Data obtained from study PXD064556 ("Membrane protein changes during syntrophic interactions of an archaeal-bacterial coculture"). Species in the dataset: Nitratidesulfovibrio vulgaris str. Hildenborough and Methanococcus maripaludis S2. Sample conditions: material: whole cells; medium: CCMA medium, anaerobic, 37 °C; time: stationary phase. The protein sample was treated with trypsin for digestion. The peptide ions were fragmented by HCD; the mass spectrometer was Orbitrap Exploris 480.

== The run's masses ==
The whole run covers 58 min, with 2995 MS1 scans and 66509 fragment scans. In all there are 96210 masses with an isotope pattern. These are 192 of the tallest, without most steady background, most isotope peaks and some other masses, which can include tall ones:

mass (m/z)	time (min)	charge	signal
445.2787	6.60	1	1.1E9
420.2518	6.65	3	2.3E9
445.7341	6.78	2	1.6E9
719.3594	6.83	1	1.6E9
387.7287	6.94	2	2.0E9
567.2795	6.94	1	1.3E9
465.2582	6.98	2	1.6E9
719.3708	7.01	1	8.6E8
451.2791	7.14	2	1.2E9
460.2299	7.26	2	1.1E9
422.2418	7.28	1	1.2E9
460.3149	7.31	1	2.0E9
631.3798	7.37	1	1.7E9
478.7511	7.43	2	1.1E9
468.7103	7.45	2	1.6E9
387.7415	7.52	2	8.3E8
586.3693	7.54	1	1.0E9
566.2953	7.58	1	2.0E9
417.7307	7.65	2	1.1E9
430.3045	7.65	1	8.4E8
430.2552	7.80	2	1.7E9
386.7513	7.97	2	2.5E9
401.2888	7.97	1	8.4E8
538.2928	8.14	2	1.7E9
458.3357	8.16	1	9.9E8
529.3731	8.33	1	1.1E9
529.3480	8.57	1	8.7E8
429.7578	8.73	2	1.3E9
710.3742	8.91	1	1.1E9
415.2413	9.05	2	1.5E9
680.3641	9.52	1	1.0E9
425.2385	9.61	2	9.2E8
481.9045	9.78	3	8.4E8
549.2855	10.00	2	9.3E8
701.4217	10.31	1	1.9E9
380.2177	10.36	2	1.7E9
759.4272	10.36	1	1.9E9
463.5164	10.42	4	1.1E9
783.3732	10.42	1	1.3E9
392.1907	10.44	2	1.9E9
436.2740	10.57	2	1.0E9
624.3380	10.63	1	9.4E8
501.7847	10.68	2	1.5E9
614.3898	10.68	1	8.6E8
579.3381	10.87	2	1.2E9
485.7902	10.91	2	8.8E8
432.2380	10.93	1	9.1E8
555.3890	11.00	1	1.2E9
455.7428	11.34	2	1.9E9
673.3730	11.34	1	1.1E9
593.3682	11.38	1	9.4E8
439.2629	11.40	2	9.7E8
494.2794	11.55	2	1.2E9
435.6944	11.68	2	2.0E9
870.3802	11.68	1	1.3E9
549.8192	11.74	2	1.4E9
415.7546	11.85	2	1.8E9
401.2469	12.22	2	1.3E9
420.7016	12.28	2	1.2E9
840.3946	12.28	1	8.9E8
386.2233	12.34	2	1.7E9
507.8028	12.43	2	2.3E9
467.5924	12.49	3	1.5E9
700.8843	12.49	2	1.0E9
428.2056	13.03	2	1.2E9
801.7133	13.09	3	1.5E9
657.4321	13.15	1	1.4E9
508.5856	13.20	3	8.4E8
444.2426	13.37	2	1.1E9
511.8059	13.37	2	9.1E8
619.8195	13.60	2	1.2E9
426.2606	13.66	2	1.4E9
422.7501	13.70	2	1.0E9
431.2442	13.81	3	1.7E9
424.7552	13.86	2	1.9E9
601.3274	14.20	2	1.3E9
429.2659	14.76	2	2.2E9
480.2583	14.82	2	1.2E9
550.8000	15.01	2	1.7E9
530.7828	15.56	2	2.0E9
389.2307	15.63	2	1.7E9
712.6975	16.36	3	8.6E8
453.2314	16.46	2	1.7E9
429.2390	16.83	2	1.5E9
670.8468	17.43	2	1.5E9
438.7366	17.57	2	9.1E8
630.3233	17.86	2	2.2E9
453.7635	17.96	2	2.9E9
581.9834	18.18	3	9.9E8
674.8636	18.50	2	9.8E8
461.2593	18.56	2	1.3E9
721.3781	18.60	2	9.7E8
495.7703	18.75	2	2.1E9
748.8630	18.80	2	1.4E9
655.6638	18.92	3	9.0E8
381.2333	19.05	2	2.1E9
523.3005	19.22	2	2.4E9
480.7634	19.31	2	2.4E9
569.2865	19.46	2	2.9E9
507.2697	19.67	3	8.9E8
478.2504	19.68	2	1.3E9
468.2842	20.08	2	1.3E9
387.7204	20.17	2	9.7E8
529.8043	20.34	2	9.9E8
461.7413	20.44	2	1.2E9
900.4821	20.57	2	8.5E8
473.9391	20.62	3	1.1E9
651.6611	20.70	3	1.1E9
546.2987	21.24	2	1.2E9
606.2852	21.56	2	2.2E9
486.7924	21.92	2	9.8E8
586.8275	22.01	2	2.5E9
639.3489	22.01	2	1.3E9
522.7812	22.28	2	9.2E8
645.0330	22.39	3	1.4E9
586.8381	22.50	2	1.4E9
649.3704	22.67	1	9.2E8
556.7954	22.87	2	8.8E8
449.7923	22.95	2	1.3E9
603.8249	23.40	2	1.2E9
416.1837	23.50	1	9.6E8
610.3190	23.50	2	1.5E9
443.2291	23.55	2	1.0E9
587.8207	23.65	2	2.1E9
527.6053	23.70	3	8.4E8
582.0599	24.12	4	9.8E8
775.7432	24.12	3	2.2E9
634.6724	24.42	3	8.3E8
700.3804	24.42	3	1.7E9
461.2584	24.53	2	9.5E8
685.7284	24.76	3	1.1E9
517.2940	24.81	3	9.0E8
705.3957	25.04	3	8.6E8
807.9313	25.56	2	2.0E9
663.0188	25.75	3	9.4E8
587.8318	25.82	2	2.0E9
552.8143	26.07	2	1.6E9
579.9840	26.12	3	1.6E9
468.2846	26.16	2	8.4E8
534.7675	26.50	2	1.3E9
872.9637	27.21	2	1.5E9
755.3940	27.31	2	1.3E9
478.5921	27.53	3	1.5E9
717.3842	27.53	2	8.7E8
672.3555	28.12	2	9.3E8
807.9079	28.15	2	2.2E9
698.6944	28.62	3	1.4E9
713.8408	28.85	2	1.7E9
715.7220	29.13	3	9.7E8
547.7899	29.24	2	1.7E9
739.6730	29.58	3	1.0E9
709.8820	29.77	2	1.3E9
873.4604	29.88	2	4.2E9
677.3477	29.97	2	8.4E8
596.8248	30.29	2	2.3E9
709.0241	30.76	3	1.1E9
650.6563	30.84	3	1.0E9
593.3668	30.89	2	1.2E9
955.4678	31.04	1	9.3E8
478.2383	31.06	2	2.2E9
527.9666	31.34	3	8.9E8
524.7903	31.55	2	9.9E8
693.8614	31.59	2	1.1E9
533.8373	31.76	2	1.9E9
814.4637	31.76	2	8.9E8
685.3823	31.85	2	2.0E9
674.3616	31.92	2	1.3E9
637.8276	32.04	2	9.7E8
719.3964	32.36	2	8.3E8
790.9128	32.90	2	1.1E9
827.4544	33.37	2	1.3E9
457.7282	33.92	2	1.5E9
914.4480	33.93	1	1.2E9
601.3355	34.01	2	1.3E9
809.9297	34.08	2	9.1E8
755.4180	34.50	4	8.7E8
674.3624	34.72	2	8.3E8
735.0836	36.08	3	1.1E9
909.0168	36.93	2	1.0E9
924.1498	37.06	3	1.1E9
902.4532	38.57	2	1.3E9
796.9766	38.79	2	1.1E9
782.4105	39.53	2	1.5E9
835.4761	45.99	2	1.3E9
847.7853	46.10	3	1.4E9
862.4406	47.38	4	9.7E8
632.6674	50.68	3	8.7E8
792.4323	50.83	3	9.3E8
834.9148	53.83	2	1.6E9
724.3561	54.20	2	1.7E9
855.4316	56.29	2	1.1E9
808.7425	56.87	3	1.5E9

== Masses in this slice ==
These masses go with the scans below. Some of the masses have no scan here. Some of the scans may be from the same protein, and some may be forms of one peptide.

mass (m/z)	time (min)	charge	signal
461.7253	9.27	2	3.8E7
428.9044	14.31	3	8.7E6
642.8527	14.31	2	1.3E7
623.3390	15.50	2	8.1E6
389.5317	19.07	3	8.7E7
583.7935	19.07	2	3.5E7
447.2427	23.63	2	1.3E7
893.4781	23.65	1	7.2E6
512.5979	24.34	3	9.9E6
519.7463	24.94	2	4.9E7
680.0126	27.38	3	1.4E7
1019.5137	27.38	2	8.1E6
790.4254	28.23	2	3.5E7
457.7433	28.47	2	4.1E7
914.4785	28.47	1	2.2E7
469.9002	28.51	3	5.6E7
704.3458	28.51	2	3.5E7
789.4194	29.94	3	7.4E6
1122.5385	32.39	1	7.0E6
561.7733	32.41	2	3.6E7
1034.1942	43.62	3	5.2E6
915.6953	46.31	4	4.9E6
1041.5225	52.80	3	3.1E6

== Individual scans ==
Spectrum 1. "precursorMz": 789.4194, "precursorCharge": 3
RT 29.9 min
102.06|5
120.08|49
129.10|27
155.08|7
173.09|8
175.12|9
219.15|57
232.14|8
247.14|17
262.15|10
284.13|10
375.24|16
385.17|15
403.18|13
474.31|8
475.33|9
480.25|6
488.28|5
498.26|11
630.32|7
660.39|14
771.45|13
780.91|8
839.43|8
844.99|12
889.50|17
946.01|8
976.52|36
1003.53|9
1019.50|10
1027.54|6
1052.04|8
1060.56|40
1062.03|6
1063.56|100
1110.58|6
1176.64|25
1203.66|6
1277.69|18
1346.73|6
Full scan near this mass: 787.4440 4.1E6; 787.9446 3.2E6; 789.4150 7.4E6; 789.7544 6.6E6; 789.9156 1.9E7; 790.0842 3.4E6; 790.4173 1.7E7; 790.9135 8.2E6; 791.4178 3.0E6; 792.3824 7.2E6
Peaks accounted for:
m/z 475.33: y4
m/z 1203.66: y11
m/z 771.45: y14^2
m/z 844.99: y15^2
m/z 946.01: y17^2
m/z 1003.53: y18^2
m/z 1060.56: y19^2
m/z 247.14: b2
m/z 1110.58: b20^2
m/z 129.10: y1-H2O
m/z 1052.04: y19-NH3^2
m/z 219.15: a2
m/z 102.06: imm. E
m/z 120.08: imm. F
Possible peptides:
1. FVNDSDFPIKNSEDLAVKLSK 0.90
Protein: MTH865-like family protein (MMP1158, Q6LY35, Methanococcus maripaludis)

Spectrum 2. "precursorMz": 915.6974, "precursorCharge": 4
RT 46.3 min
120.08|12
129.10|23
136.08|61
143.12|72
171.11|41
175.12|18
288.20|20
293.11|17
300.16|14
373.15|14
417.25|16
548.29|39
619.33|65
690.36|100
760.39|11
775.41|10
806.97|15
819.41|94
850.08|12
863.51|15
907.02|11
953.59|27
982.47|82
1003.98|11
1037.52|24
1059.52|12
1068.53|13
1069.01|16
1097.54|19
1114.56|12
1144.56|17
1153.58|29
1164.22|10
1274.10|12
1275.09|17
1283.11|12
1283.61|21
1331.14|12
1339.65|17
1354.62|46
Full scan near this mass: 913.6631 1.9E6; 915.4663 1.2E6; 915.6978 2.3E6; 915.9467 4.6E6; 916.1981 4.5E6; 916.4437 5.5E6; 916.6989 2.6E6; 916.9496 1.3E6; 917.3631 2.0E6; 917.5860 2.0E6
Peaks accounted for: nothing assigned
Possible peptides: unidentified

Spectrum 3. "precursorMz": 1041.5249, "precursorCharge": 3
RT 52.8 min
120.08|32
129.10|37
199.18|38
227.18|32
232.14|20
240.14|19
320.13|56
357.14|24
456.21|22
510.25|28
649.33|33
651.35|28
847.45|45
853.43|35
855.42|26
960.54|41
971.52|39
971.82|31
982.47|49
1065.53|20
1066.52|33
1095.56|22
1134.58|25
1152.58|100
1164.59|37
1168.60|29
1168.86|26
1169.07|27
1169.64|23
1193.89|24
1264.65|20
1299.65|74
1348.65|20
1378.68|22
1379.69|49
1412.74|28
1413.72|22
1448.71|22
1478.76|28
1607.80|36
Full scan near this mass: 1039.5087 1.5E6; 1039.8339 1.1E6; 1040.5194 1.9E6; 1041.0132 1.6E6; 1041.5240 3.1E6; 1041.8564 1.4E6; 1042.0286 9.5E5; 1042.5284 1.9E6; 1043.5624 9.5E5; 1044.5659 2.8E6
Peaks accounted for:
m/z 232.14: y2
m/z 510.25: y4
m/z 853.43: y7
m/z 982.47: y8
m/z 1095.56: y9
m/z 1152.58: y10
m/z 1299.65: y11
m/z 1412.74: y12
m/z 227.18: b2
m/z 1379.69: b15
m/z 855.42: b19^2
m/z 199.18: a2
m/z 120.08: imm. F
Possible peptides:
1. IIAETGAGQHGVGTSMAGALFGLETEIFMGR isolated at M+1 0.90
Protein: Tryptophan synthase beta chain (trpB, Q6LYI8, Methanococcus maripaludis)

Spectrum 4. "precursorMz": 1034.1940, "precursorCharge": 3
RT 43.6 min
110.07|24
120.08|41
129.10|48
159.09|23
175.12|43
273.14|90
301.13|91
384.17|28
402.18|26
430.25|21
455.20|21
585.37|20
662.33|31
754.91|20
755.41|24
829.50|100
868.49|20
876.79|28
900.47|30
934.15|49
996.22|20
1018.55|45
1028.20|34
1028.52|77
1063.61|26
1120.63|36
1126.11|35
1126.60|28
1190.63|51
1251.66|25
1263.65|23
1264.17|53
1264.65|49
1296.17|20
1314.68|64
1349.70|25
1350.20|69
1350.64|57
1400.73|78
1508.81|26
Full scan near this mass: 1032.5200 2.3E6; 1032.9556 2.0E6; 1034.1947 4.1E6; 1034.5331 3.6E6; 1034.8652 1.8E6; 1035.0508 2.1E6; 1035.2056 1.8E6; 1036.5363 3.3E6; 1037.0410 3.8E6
Peaks accounted for:
m/z 175.12: y1
m/z 585.37: y5
m/z 829.50: y7
m/z 1063.61: y9
m/z 1120.63: y10
m/z 1251.66: y11
m/z 1508.81: y14
m/z 754.91: y14^2
m/z 1126.11: y20^2
m/z 1190.63: y21^2
m/z 1264.17: y22^2
m/z 1314.68: y23^2
m/z 1350.20: y24^2
m/z 1400.73: y25^2
m/z 301.13: b2
m/z 402.18: b3
m/z 384.17: b3-H2O
m/z 455.20: b4-H2O
m/z 273.14: a2
m/z 1028.20: prec-H2O^3
m/z 1028.52: prec-NH3^3
m/z 110.07: imm. H
m/z 120.08: imm. F
m/z 159.09: imm. W
m/z 755.41: y14^2 iso1
Possible peptides:
1. NWTATFEN(+0.98)THYLIGTVMGPHPFPTIVR 0.65
2. NWTATFENTHYLIGTVMGPHPFPTIVR isolated at M+1 0.25
Protein: Tryptophan synthase beta chain (trpB, Q6LYI8, Methanococcus maripaludis)

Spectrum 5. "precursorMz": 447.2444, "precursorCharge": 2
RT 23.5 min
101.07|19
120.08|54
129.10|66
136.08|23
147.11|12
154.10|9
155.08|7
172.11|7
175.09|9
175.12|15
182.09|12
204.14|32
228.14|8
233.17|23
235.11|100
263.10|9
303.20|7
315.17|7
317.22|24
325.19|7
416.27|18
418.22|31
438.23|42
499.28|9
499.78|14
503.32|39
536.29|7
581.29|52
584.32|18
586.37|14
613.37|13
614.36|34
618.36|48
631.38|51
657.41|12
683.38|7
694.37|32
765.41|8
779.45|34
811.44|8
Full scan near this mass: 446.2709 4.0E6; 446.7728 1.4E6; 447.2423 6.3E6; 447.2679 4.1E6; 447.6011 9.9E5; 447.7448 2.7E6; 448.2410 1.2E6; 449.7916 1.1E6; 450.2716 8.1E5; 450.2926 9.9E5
Peaks accounted for:
m/z 147.11: y1
m/z 204.14: y2
m/z 317.22: y3
m/z 503.32: y5
m/z 631.38: y6
m/z 263.10: b2
m/z 129.10: y1-H2O
m/z 613.37: y6-H2O
m/z 614.36: y6-NH3
m/z 235.11: a2
m/z 438.23: prec-H2O^2
m/z 315.17: int(QSV)
m/z 101.07: imm. Q
m/z 120.08: imm. F
Possible peptides:
1. DFQSVIGK 0.99
Protein: Tryptophan synthase beta chain (trpB, Q6LYI8, Methanococcus maripaludis)
Looks chimeric with: QRDAIVAGIGLAR (3+), giving y1 175.12, y4 416.27, b5 584.32, y6 586.37, y7 657.41, b6 683.38, b8 811.44

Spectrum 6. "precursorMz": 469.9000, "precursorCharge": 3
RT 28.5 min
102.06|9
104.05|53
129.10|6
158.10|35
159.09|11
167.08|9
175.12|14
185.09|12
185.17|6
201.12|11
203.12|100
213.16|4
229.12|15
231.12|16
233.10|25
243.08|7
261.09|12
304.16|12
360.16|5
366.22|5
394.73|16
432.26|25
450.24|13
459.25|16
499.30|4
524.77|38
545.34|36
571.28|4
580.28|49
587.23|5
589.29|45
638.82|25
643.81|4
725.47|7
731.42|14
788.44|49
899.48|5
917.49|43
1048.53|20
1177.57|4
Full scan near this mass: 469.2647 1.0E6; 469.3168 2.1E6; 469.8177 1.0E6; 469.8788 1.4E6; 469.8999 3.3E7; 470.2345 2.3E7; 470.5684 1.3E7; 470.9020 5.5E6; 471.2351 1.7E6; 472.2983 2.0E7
Peaks accounted for:
m/z 175.12: y1
m/z 304.16: y2
m/z 432.26: y3
m/z 545.34: y4
m/z 731.42: y5
m/z 366.22: y5^2
m/z 788.44: y6
m/z 394.73: y6^2
m/z 917.49: y7
m/z 459.25: y7^2
m/z 1048.53: y8
m/z 524.77: y8^2
m/z 1177.57: y9
m/z 589.29: y9^2
m/z 638.82: y10^2
m/z 231.12: b2
m/z 360.16: b3
m/z 899.48: y7-H2O
m/z 450.24: y7-H2O^2
m/z 580.28: y9-H2O^2
m/z 203.12: a2
m/z 201.12: int(VE-CO)
m/z 229.12: int(VE)
m/z 233.10: int(EM-CO)
m/z 243.08: int(EM-H2O)
m/z 261.09: int(EM)
m/z 102.06: imm. E
m/z 104.05: imm. M
m/z 159.09: imm. W
Possible peptides:
1. MVEMEGWLKER 0.99
Protein: Amino acid ABC transporter, periplasmic amino acid-binding protein (DVU_0675, Q72EA3, Nitratidesulfovibrio vulgaris)

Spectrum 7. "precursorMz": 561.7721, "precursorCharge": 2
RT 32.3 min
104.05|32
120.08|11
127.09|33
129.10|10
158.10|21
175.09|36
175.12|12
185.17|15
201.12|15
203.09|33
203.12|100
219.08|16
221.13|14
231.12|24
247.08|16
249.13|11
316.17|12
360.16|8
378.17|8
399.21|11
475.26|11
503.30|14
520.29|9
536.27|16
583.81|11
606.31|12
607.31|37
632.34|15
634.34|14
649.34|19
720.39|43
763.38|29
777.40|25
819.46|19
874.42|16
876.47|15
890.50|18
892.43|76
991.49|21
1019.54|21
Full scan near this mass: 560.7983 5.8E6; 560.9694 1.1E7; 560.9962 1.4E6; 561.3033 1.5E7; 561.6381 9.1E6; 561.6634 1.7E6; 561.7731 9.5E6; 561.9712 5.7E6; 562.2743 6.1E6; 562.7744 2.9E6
Compared with scan 6, this peptide measures about 285.15 Da lighter. Recurring here: that scan's b2 and b3. Shifted by that mass: that scan's y6 to 503.30 (y4 here), y7 to 632.34 (y5 here), y8 to 763.38 (y6 here), y9 to 892.43 (y7 here).
Peaks accounted for:
m/z 503.30: y4
m/z 632.34: y5
m/z 763.38: y6
m/z 892.43: y7
m/z 991.49: y8
m/z 231.12: b2
m/z 360.16: b3
m/z 129.10: y1-H2O
m/z 874.42: y7-H2O
m/z 203.12: a2
m/z 104.05: imm. M
Possible peptides:
1. MVEMEGWLK 0.99
Protein: Amino acid ABC transporter, periplasmic amino acid-binding protein (DVU_0675, Q72EA3, Nitratidesulfovibrio vulgaris)

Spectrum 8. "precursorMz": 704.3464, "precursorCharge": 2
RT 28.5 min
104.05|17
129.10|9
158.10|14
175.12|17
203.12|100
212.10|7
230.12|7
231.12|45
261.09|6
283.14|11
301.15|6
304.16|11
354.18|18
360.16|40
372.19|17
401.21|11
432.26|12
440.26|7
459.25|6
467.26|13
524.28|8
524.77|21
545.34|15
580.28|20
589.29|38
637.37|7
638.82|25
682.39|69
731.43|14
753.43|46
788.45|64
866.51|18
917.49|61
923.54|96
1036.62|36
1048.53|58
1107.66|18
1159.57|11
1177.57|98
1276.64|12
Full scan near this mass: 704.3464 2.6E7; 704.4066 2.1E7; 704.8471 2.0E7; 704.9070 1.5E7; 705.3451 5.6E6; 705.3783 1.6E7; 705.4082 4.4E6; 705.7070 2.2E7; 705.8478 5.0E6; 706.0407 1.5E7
The same neutral mass as scan 6, at another charge and at about the same time. Recurring here: scan 6's y6, y7, y7^2, y8, y8^2, y9, y9^2 and y10^2.
Peaks accounted for:
m/z 175.12: y1
m/z 304.16: y2
m/z 432.26: y3
m/z 545.34: y4
m/z 731.43: y5
m/z 788.45: y6
m/z 917.49: y7
m/z 459.25: y7^2
m/z 1048.53: y8
m/z 524.77: y8^2
m/z 1177.57: y9
m/z 589.29: y9^2
m/z 1276.64: y10
m/z 638.82: y10^2
m/z 231.12: b2
m/z 360.16: b3
m/z 1159.57: y9-H2O
m/z 580.28: y9-H2O^2
m/z 203.12: a2
m/z 261.09: int(EM)
m/z 104.05: imm. M
Possible peptides:
1. MVEMEGWLKER 0.99
Protein: Amino acid ABC transporter, periplasmic amino acid-binding protein (DVU_0675, Q72EA3, Nitratidesulfovibrio vulgaris)
Looks chimeric with: AGTAALGLAPLAPER (2+), giving b3 230.12, b4 301.15, b5 372.19, y3 401.21, y6 682.39, y7 753.43, y8 866.51, y9 923.54, y10 1036.62, y11 1107.66

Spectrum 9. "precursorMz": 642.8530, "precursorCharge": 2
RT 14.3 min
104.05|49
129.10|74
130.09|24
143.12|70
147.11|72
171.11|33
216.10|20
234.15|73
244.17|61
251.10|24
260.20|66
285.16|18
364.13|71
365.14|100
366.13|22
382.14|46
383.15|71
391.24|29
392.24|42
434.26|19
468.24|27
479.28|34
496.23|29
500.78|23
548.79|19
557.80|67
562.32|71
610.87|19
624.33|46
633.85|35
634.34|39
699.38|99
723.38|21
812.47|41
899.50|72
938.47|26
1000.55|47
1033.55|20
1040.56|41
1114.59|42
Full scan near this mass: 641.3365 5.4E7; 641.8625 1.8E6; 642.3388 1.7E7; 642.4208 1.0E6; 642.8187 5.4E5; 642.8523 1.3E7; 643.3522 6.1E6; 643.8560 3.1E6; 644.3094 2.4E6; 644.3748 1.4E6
Peaks accounted for:
m/z 147.11: y1
m/z 234.15: y2
m/z 434.26: y4
m/z 562.32: y6
m/z 699.38: y7
m/z 812.47: y8
m/z 899.50: y9
m/z 1000.55: y10
m/z 500.78: y10^2
m/z 1114.59: y11
m/z 557.80: y11^2
m/z 171.11: b2
m/z 285.16: b3
m/z 723.38: b7
m/z 938.47: b10
m/z 129.10: y1-H2O
m/z 130.09: y1-NH3
m/z 548.79: y11-H2O^2
m/z 1033.55: b11-H2O
m/z 143.12: a2
m/z 633.85: prec-H2O^2
m/z 634.34: prec-NH3^2
m/z 216.10: int(NT)
Possible peptides:
1. GLNTSLHGASISK 0.99
Protein: Tryptophan synthase beta chain (trpB, Q6LYI8, Methanococcus maripaludis)

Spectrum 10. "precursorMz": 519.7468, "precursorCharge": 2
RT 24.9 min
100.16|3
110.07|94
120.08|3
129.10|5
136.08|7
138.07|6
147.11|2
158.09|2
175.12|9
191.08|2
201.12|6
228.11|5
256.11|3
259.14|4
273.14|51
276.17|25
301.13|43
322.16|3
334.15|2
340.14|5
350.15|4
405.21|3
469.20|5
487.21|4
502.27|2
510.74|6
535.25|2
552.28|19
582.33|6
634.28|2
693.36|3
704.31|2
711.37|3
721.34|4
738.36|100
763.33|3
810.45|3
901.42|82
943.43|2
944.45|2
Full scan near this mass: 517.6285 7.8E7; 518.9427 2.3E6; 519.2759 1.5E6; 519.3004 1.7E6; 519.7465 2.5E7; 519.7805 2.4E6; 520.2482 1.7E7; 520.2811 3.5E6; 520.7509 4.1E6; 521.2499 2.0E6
Peaks accounted for:
m/z 175.12: y1
m/z 276.17: y2
m/z 405.21: y3
m/z 552.28: y4
m/z 738.36: y5
m/z 901.42: y6
m/z 301.13: b2
m/z 487.21: b3
m/z 634.28: b4
m/z 763.33: b5
m/z 158.09: y1-NH3
m/z 259.14: y2-NH3
m/z 535.25: y4-NH3
m/z 721.34: y5-NH3
m/z 469.20: b3-H2O
m/z 273.14: a2
m/z 510.74: prec-H2O^2
m/z 322.16: int(YW-CO)
m/z 334.15: int(WF)
m/z 350.15: int(YW)
m/z 110.07: imm. H
m/z 120.08: imm. F
m/z 136.08: imm. Y
Possible peptides:
1. HYWFETR 0.99
Protein: Amino acid ABC transporter, periplasmic amino acid-binding protein (DVU_0675, Q72EA3, Nitratidesulfovibrio vulgaris)

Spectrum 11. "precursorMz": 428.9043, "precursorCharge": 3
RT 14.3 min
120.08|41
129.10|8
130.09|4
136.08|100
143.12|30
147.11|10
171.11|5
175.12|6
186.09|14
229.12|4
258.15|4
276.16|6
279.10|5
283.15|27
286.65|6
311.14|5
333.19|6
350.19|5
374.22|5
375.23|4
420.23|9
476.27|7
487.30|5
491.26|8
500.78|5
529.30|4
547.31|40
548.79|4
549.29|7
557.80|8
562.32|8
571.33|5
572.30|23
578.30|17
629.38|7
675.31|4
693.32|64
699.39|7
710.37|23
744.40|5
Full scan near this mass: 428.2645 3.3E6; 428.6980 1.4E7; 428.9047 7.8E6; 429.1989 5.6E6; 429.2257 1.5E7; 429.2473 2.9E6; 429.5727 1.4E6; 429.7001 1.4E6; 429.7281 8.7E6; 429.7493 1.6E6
The same neutral mass as scan 9, at another charge and at about the same time. Shared peaks include scan 9's b2, y1, y6, y7, y10^2 and y11^2.
Peaks accounted for:
m/z 147.11: y1
m/z 562.32: y6
m/z 699.39: y7
m/z 350.19: y7^2
m/z 500.78: y10^2
m/z 557.80: y11^2
m/z 171.11: b2
m/z 129.10: y1-H2O
m/z 130.09: y1-NH3
m/z 548.79: y11-H2O^2
m/z 549.29: y11-NH3^2
m/z 143.12: a2
Possible peptides:
1. GLNTSLHGASISK 0.90
Protein: Tryptophan synthase beta chain (trpB, Q6LYI8, Methanococcus maripaludis)
Looks chimeric with: FYATVEK (2+), giving y2 276.16, b2 311.14, y3 375.23, y4 476.27, y5 547.31, y6 710.37

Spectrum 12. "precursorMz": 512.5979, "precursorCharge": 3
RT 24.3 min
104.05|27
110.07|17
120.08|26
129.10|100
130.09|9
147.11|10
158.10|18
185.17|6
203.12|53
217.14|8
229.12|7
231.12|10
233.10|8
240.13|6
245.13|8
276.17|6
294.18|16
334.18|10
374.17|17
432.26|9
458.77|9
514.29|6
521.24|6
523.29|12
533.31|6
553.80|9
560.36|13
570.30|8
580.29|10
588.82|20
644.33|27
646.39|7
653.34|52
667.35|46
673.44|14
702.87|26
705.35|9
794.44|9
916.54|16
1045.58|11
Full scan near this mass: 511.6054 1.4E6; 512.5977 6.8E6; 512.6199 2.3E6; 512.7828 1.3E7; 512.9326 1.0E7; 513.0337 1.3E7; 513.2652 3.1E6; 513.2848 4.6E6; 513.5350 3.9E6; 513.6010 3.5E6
Compared with scan 8, the neutral mass is about 128.09 Da heavier. Shared peaks include that scan's b2. Shifted by that mass: that scan's y2 to 432.26 (y3 here), y3 to 560.36 (y4 here), y4 to 673.44 (y5 here), y6 to 916.54 (y7 here), y7 to 1045.58 (y8 here).
Peaks accounted for:
m/z 147.11: y1
m/z 432.26: y3
m/z 560.36: y4
m/z 673.44: y5
m/z 916.54: y7
m/z 458.77: y7^2
m/z 1045.58: y8
m/z 523.29: y8^2
m/z 588.82: y9^2
m/z 653.34: y10^2
m/z 702.87: y11^2
m/z 231.12: b2
m/z 129.10: y1-H2O
m/z 130.09: y1-NH3
m/z 514.29: y8-H2O^2
m/z 644.33: y10-H2O^2
m/z 203.12: a2
m/z 229.12: int(VE)
m/z 104.05: imm. M
Possible peptides:
1. MVEMEGWLKERK 0.99
Protein: Amino acid ABC transporter, periplasmic amino acid-binding protein (DVU_0675, Q72EA3, Nitratidesulfovibrio vulgaris)

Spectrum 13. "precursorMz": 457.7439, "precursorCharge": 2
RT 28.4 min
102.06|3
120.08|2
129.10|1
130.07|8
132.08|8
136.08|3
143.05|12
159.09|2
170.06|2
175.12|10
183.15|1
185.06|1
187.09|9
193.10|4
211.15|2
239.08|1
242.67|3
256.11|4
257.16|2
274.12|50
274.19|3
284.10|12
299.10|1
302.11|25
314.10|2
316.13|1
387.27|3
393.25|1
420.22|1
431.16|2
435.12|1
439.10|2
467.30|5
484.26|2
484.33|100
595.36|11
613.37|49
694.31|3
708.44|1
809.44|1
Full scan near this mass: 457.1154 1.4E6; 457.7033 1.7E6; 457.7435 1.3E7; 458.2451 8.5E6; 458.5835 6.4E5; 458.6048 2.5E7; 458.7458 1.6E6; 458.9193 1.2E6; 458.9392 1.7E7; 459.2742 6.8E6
Peaks accounted for:
m/z 175.12: y1
m/z 274.19: y2
m/z 387.27: y3
m/z 484.33: y4
m/z 242.67: y4^2
m/z 613.37: y5
m/z 302.11: b2
m/z 431.16: b3
m/z 257.16: y2-NH3
m/z 467.30: y4-NH3
m/z 595.36: y5-H2O
m/z 284.10: b2-H2O
m/z 274.12: a2
m/z 183.15: int(PL-CO)
m/z 211.15: int(PL)
m/z 316.13: int(WE)
m/z 102.06: imm. E
m/z 159.09: imm. W
Possible peptides:
1. DWEPLVR 0.99
Protein: Amino acid ABC transporter, periplasmic amino acid-binding protein (DVU_0675, Q72EA3, Nitratidesulfovibrio vulgaris)

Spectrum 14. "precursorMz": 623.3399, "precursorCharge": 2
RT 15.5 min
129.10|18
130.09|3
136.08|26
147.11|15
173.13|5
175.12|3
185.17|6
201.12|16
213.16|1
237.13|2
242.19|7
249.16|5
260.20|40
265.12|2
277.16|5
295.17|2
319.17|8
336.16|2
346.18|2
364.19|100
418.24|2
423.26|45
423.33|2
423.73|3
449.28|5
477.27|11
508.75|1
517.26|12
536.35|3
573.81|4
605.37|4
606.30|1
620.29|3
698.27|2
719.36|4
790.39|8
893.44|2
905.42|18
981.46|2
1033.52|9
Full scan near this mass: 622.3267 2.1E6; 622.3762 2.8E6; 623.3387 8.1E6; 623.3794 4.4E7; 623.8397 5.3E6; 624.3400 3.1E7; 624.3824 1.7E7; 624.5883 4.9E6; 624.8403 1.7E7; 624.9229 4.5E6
Peaks accounted for:
m/z 175.12: y1
m/z 620.29: y5
m/z 719.36: y6
m/z 790.39: y7
m/z 905.42: y8
m/z 1033.52: y9
m/z 517.26: y9^2
m/z 573.81: y10^2
m/z 213.16: b2
m/z 508.75: y9-NH3^2
m/z 185.17: a2
Possible peptides:
1. VLKDAVNEAMR 0.99
Protein: Tryptophan synthase beta chain (trpB, Q6LYI8, Methanococcus maripaludis)

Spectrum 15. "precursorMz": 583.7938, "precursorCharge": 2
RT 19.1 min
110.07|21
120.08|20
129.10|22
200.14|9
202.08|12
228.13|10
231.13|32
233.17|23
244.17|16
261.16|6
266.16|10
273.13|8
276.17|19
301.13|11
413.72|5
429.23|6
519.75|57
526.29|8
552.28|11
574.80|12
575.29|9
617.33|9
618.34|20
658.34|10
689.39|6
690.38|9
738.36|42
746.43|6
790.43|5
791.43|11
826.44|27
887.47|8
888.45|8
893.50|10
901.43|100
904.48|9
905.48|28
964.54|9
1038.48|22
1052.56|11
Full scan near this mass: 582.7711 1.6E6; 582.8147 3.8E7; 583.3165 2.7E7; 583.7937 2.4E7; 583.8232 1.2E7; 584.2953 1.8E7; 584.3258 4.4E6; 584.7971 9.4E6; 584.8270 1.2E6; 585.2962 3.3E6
Relative to scan 10, the neutral mass is about 128.09 Da heavier. The peaks in common include scan 10's y2, y4, y5 and y6. Moved by the same mass: scan 10's b2 to 429.23 (b3 here).
Peaks accounted for:
m/z 276.17: y2
m/z 552.28: y4
m/z 738.36: y5
m/z 901.43: y6
m/z 1038.48: y7
m/z 519.75: y7^2
m/z 266.16: b2
m/z 429.23: b3
m/z 575.29: prec-NH3^2
m/z 301.13: int(HY)
m/z 110.07: imm. H
m/z 120.08: imm. F
Possible peptides:
1. KHYWFETR 0.99
Protein: Amino acid ABC transporter, periplasmic amino acid-binding protein (DVU_0675, Q72EA3, Nitratidesulfovibrio vulgaris)

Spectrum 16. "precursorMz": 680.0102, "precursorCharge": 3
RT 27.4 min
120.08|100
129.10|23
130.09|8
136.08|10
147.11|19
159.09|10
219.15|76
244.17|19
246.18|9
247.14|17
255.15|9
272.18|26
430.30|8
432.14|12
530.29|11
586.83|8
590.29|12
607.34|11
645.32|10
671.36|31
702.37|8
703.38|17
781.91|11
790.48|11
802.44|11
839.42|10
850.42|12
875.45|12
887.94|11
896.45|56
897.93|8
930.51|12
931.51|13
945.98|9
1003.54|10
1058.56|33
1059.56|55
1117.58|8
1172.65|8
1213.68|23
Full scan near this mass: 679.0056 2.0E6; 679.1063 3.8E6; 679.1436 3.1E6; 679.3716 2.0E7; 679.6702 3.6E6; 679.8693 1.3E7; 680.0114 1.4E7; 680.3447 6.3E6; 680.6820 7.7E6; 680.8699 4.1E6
Compared with scan 1, the neutral mass is about 328.23 Da lighter. The peaks in common include scan 1's b2. Shifted by that mass, divided by the ion's charge: scan 1's y14^2 to 607.34 (y11^2 here), y17^2 to 781.91 (y14^2 here), y18^2 to 839.42 (y15^2 here), y19^2 to 896.45 (y16^2 here).
Peaks accounted for:
m/z 147.11: y1
m/z 246.18: y2
m/z 430.30: y4
m/z 875.45: y8
m/z 1003.54: y9
m/z 1213.68: y11
m/z 607.34: y11^2
m/z 781.91: y14^2
m/z 839.42: y15^2
m/z 896.45: y16^2
m/z 945.98: y17^2
m/z 247.14: b2
m/z 129.10: y1-H2O
m/z 130.09: y1-NH3
m/z 887.94: y16-NH3^2
m/z 219.15: a2
m/z 432.14: int(NDSD)
m/z 120.08: imm. F
Possible peptides:
1. FVNDSDFPIKNSEDLAVK 0.99
Protein: MTH865-like family protein (MMP1158, Q6LY35, Methanococcus maripaludis)

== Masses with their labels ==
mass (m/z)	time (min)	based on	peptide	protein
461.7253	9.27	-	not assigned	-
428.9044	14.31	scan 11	GLNTSLHGASISK	trpB
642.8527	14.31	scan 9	GLNTSLHGASISK	trpB
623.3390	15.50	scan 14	VLKDAVNEAMR	trpB
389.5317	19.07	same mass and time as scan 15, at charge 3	KHYWFETR	Amino acid ABC transporter, periplasmic amino acid-binding protein (Q72EA3)
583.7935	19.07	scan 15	KHYWFETR	Amino acid ABC transporter, periplasmic amino acid-binding protein (Q72EA3)
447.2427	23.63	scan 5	DFQSVIGK	trpB
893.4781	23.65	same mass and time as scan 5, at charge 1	DFQSVIGK	trpB
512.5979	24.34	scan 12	MVEMEGWLKERK	Amino acid ABC transporter, periplasmic amino acid-binding protein (Q72EA3)
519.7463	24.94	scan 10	HYWFETR	Amino acid ABC transporter, periplasmic amino acid-binding protein (Q72EA3)
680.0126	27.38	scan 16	FVNDSDFPIKNSEDLAVK	MTH865-like family protein (Q6LY35)
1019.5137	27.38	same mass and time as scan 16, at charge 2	FVNDSDFPIKNSEDLAVK	MTH865-like family protein (Q6LY35)
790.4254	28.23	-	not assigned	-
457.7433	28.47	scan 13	DWEPLVR	Amino acid ABC transporter, periplasmic amino acid-binding protein (Q72EA3)
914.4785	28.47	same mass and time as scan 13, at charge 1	DWEPLVR	Amino acid ABC transporter, periplasmic amino acid-binding protein (Q72EA3)
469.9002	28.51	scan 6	MVEMEGWLKER	Amino acid ABC transporter, periplasmic amino acid-binding protein (Q72EA3)
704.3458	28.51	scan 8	MVEMEGWLKER	Amino acid ABC transporter, periplasmic amino acid-binding protein (Q72EA3)
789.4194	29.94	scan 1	FVNDSDFPIKNSEDLAVKLSK	MTH865-like family protein (Q6LY35)
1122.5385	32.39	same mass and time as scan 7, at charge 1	MVEMEGWLK	Amino acid ABC transporter, periplasmic amino acid-binding protein (Q72EA3)
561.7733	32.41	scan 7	MVEMEGWLK	Amino acid ABC transporter, periplasmic amino acid-binding protein (Q72EA3)
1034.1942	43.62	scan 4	NWTATFEN(+0.98)THYLIGTVMGPHPFPTIVR (uncertain)	trpB
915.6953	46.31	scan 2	not assigned	-
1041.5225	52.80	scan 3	IIAETGAGQHGVGTSMAGALFGLETEIFMGR isolated at M+1	trpB

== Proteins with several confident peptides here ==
- Scans 1 and 16: 2 peptides of MTH865-like family protein (MMP1158, Q6LY35, Methanococcus maripaludis). These scans cover residues 63-83 of its 88 residues.
- Scans 3, 4, 5, 9, 11 and 14: 5 peptides of Tryptophan synthase beta chain (trpB, Q6LYI8, Methanococcus maripaludis). These scans cover residues 105-135, 164-209 and 260-272 of its 394 residues.
- Scans 6, 7, 8, 10, 12, 13 and 15: 6 peptides of Amino acid ABC transporter, periplasmic amino acid-binding protein (DVU_0675, Q72EA3, Nitratidesulfovibrio vulgaris). These scans cover residues 248-273 of its 273 residues.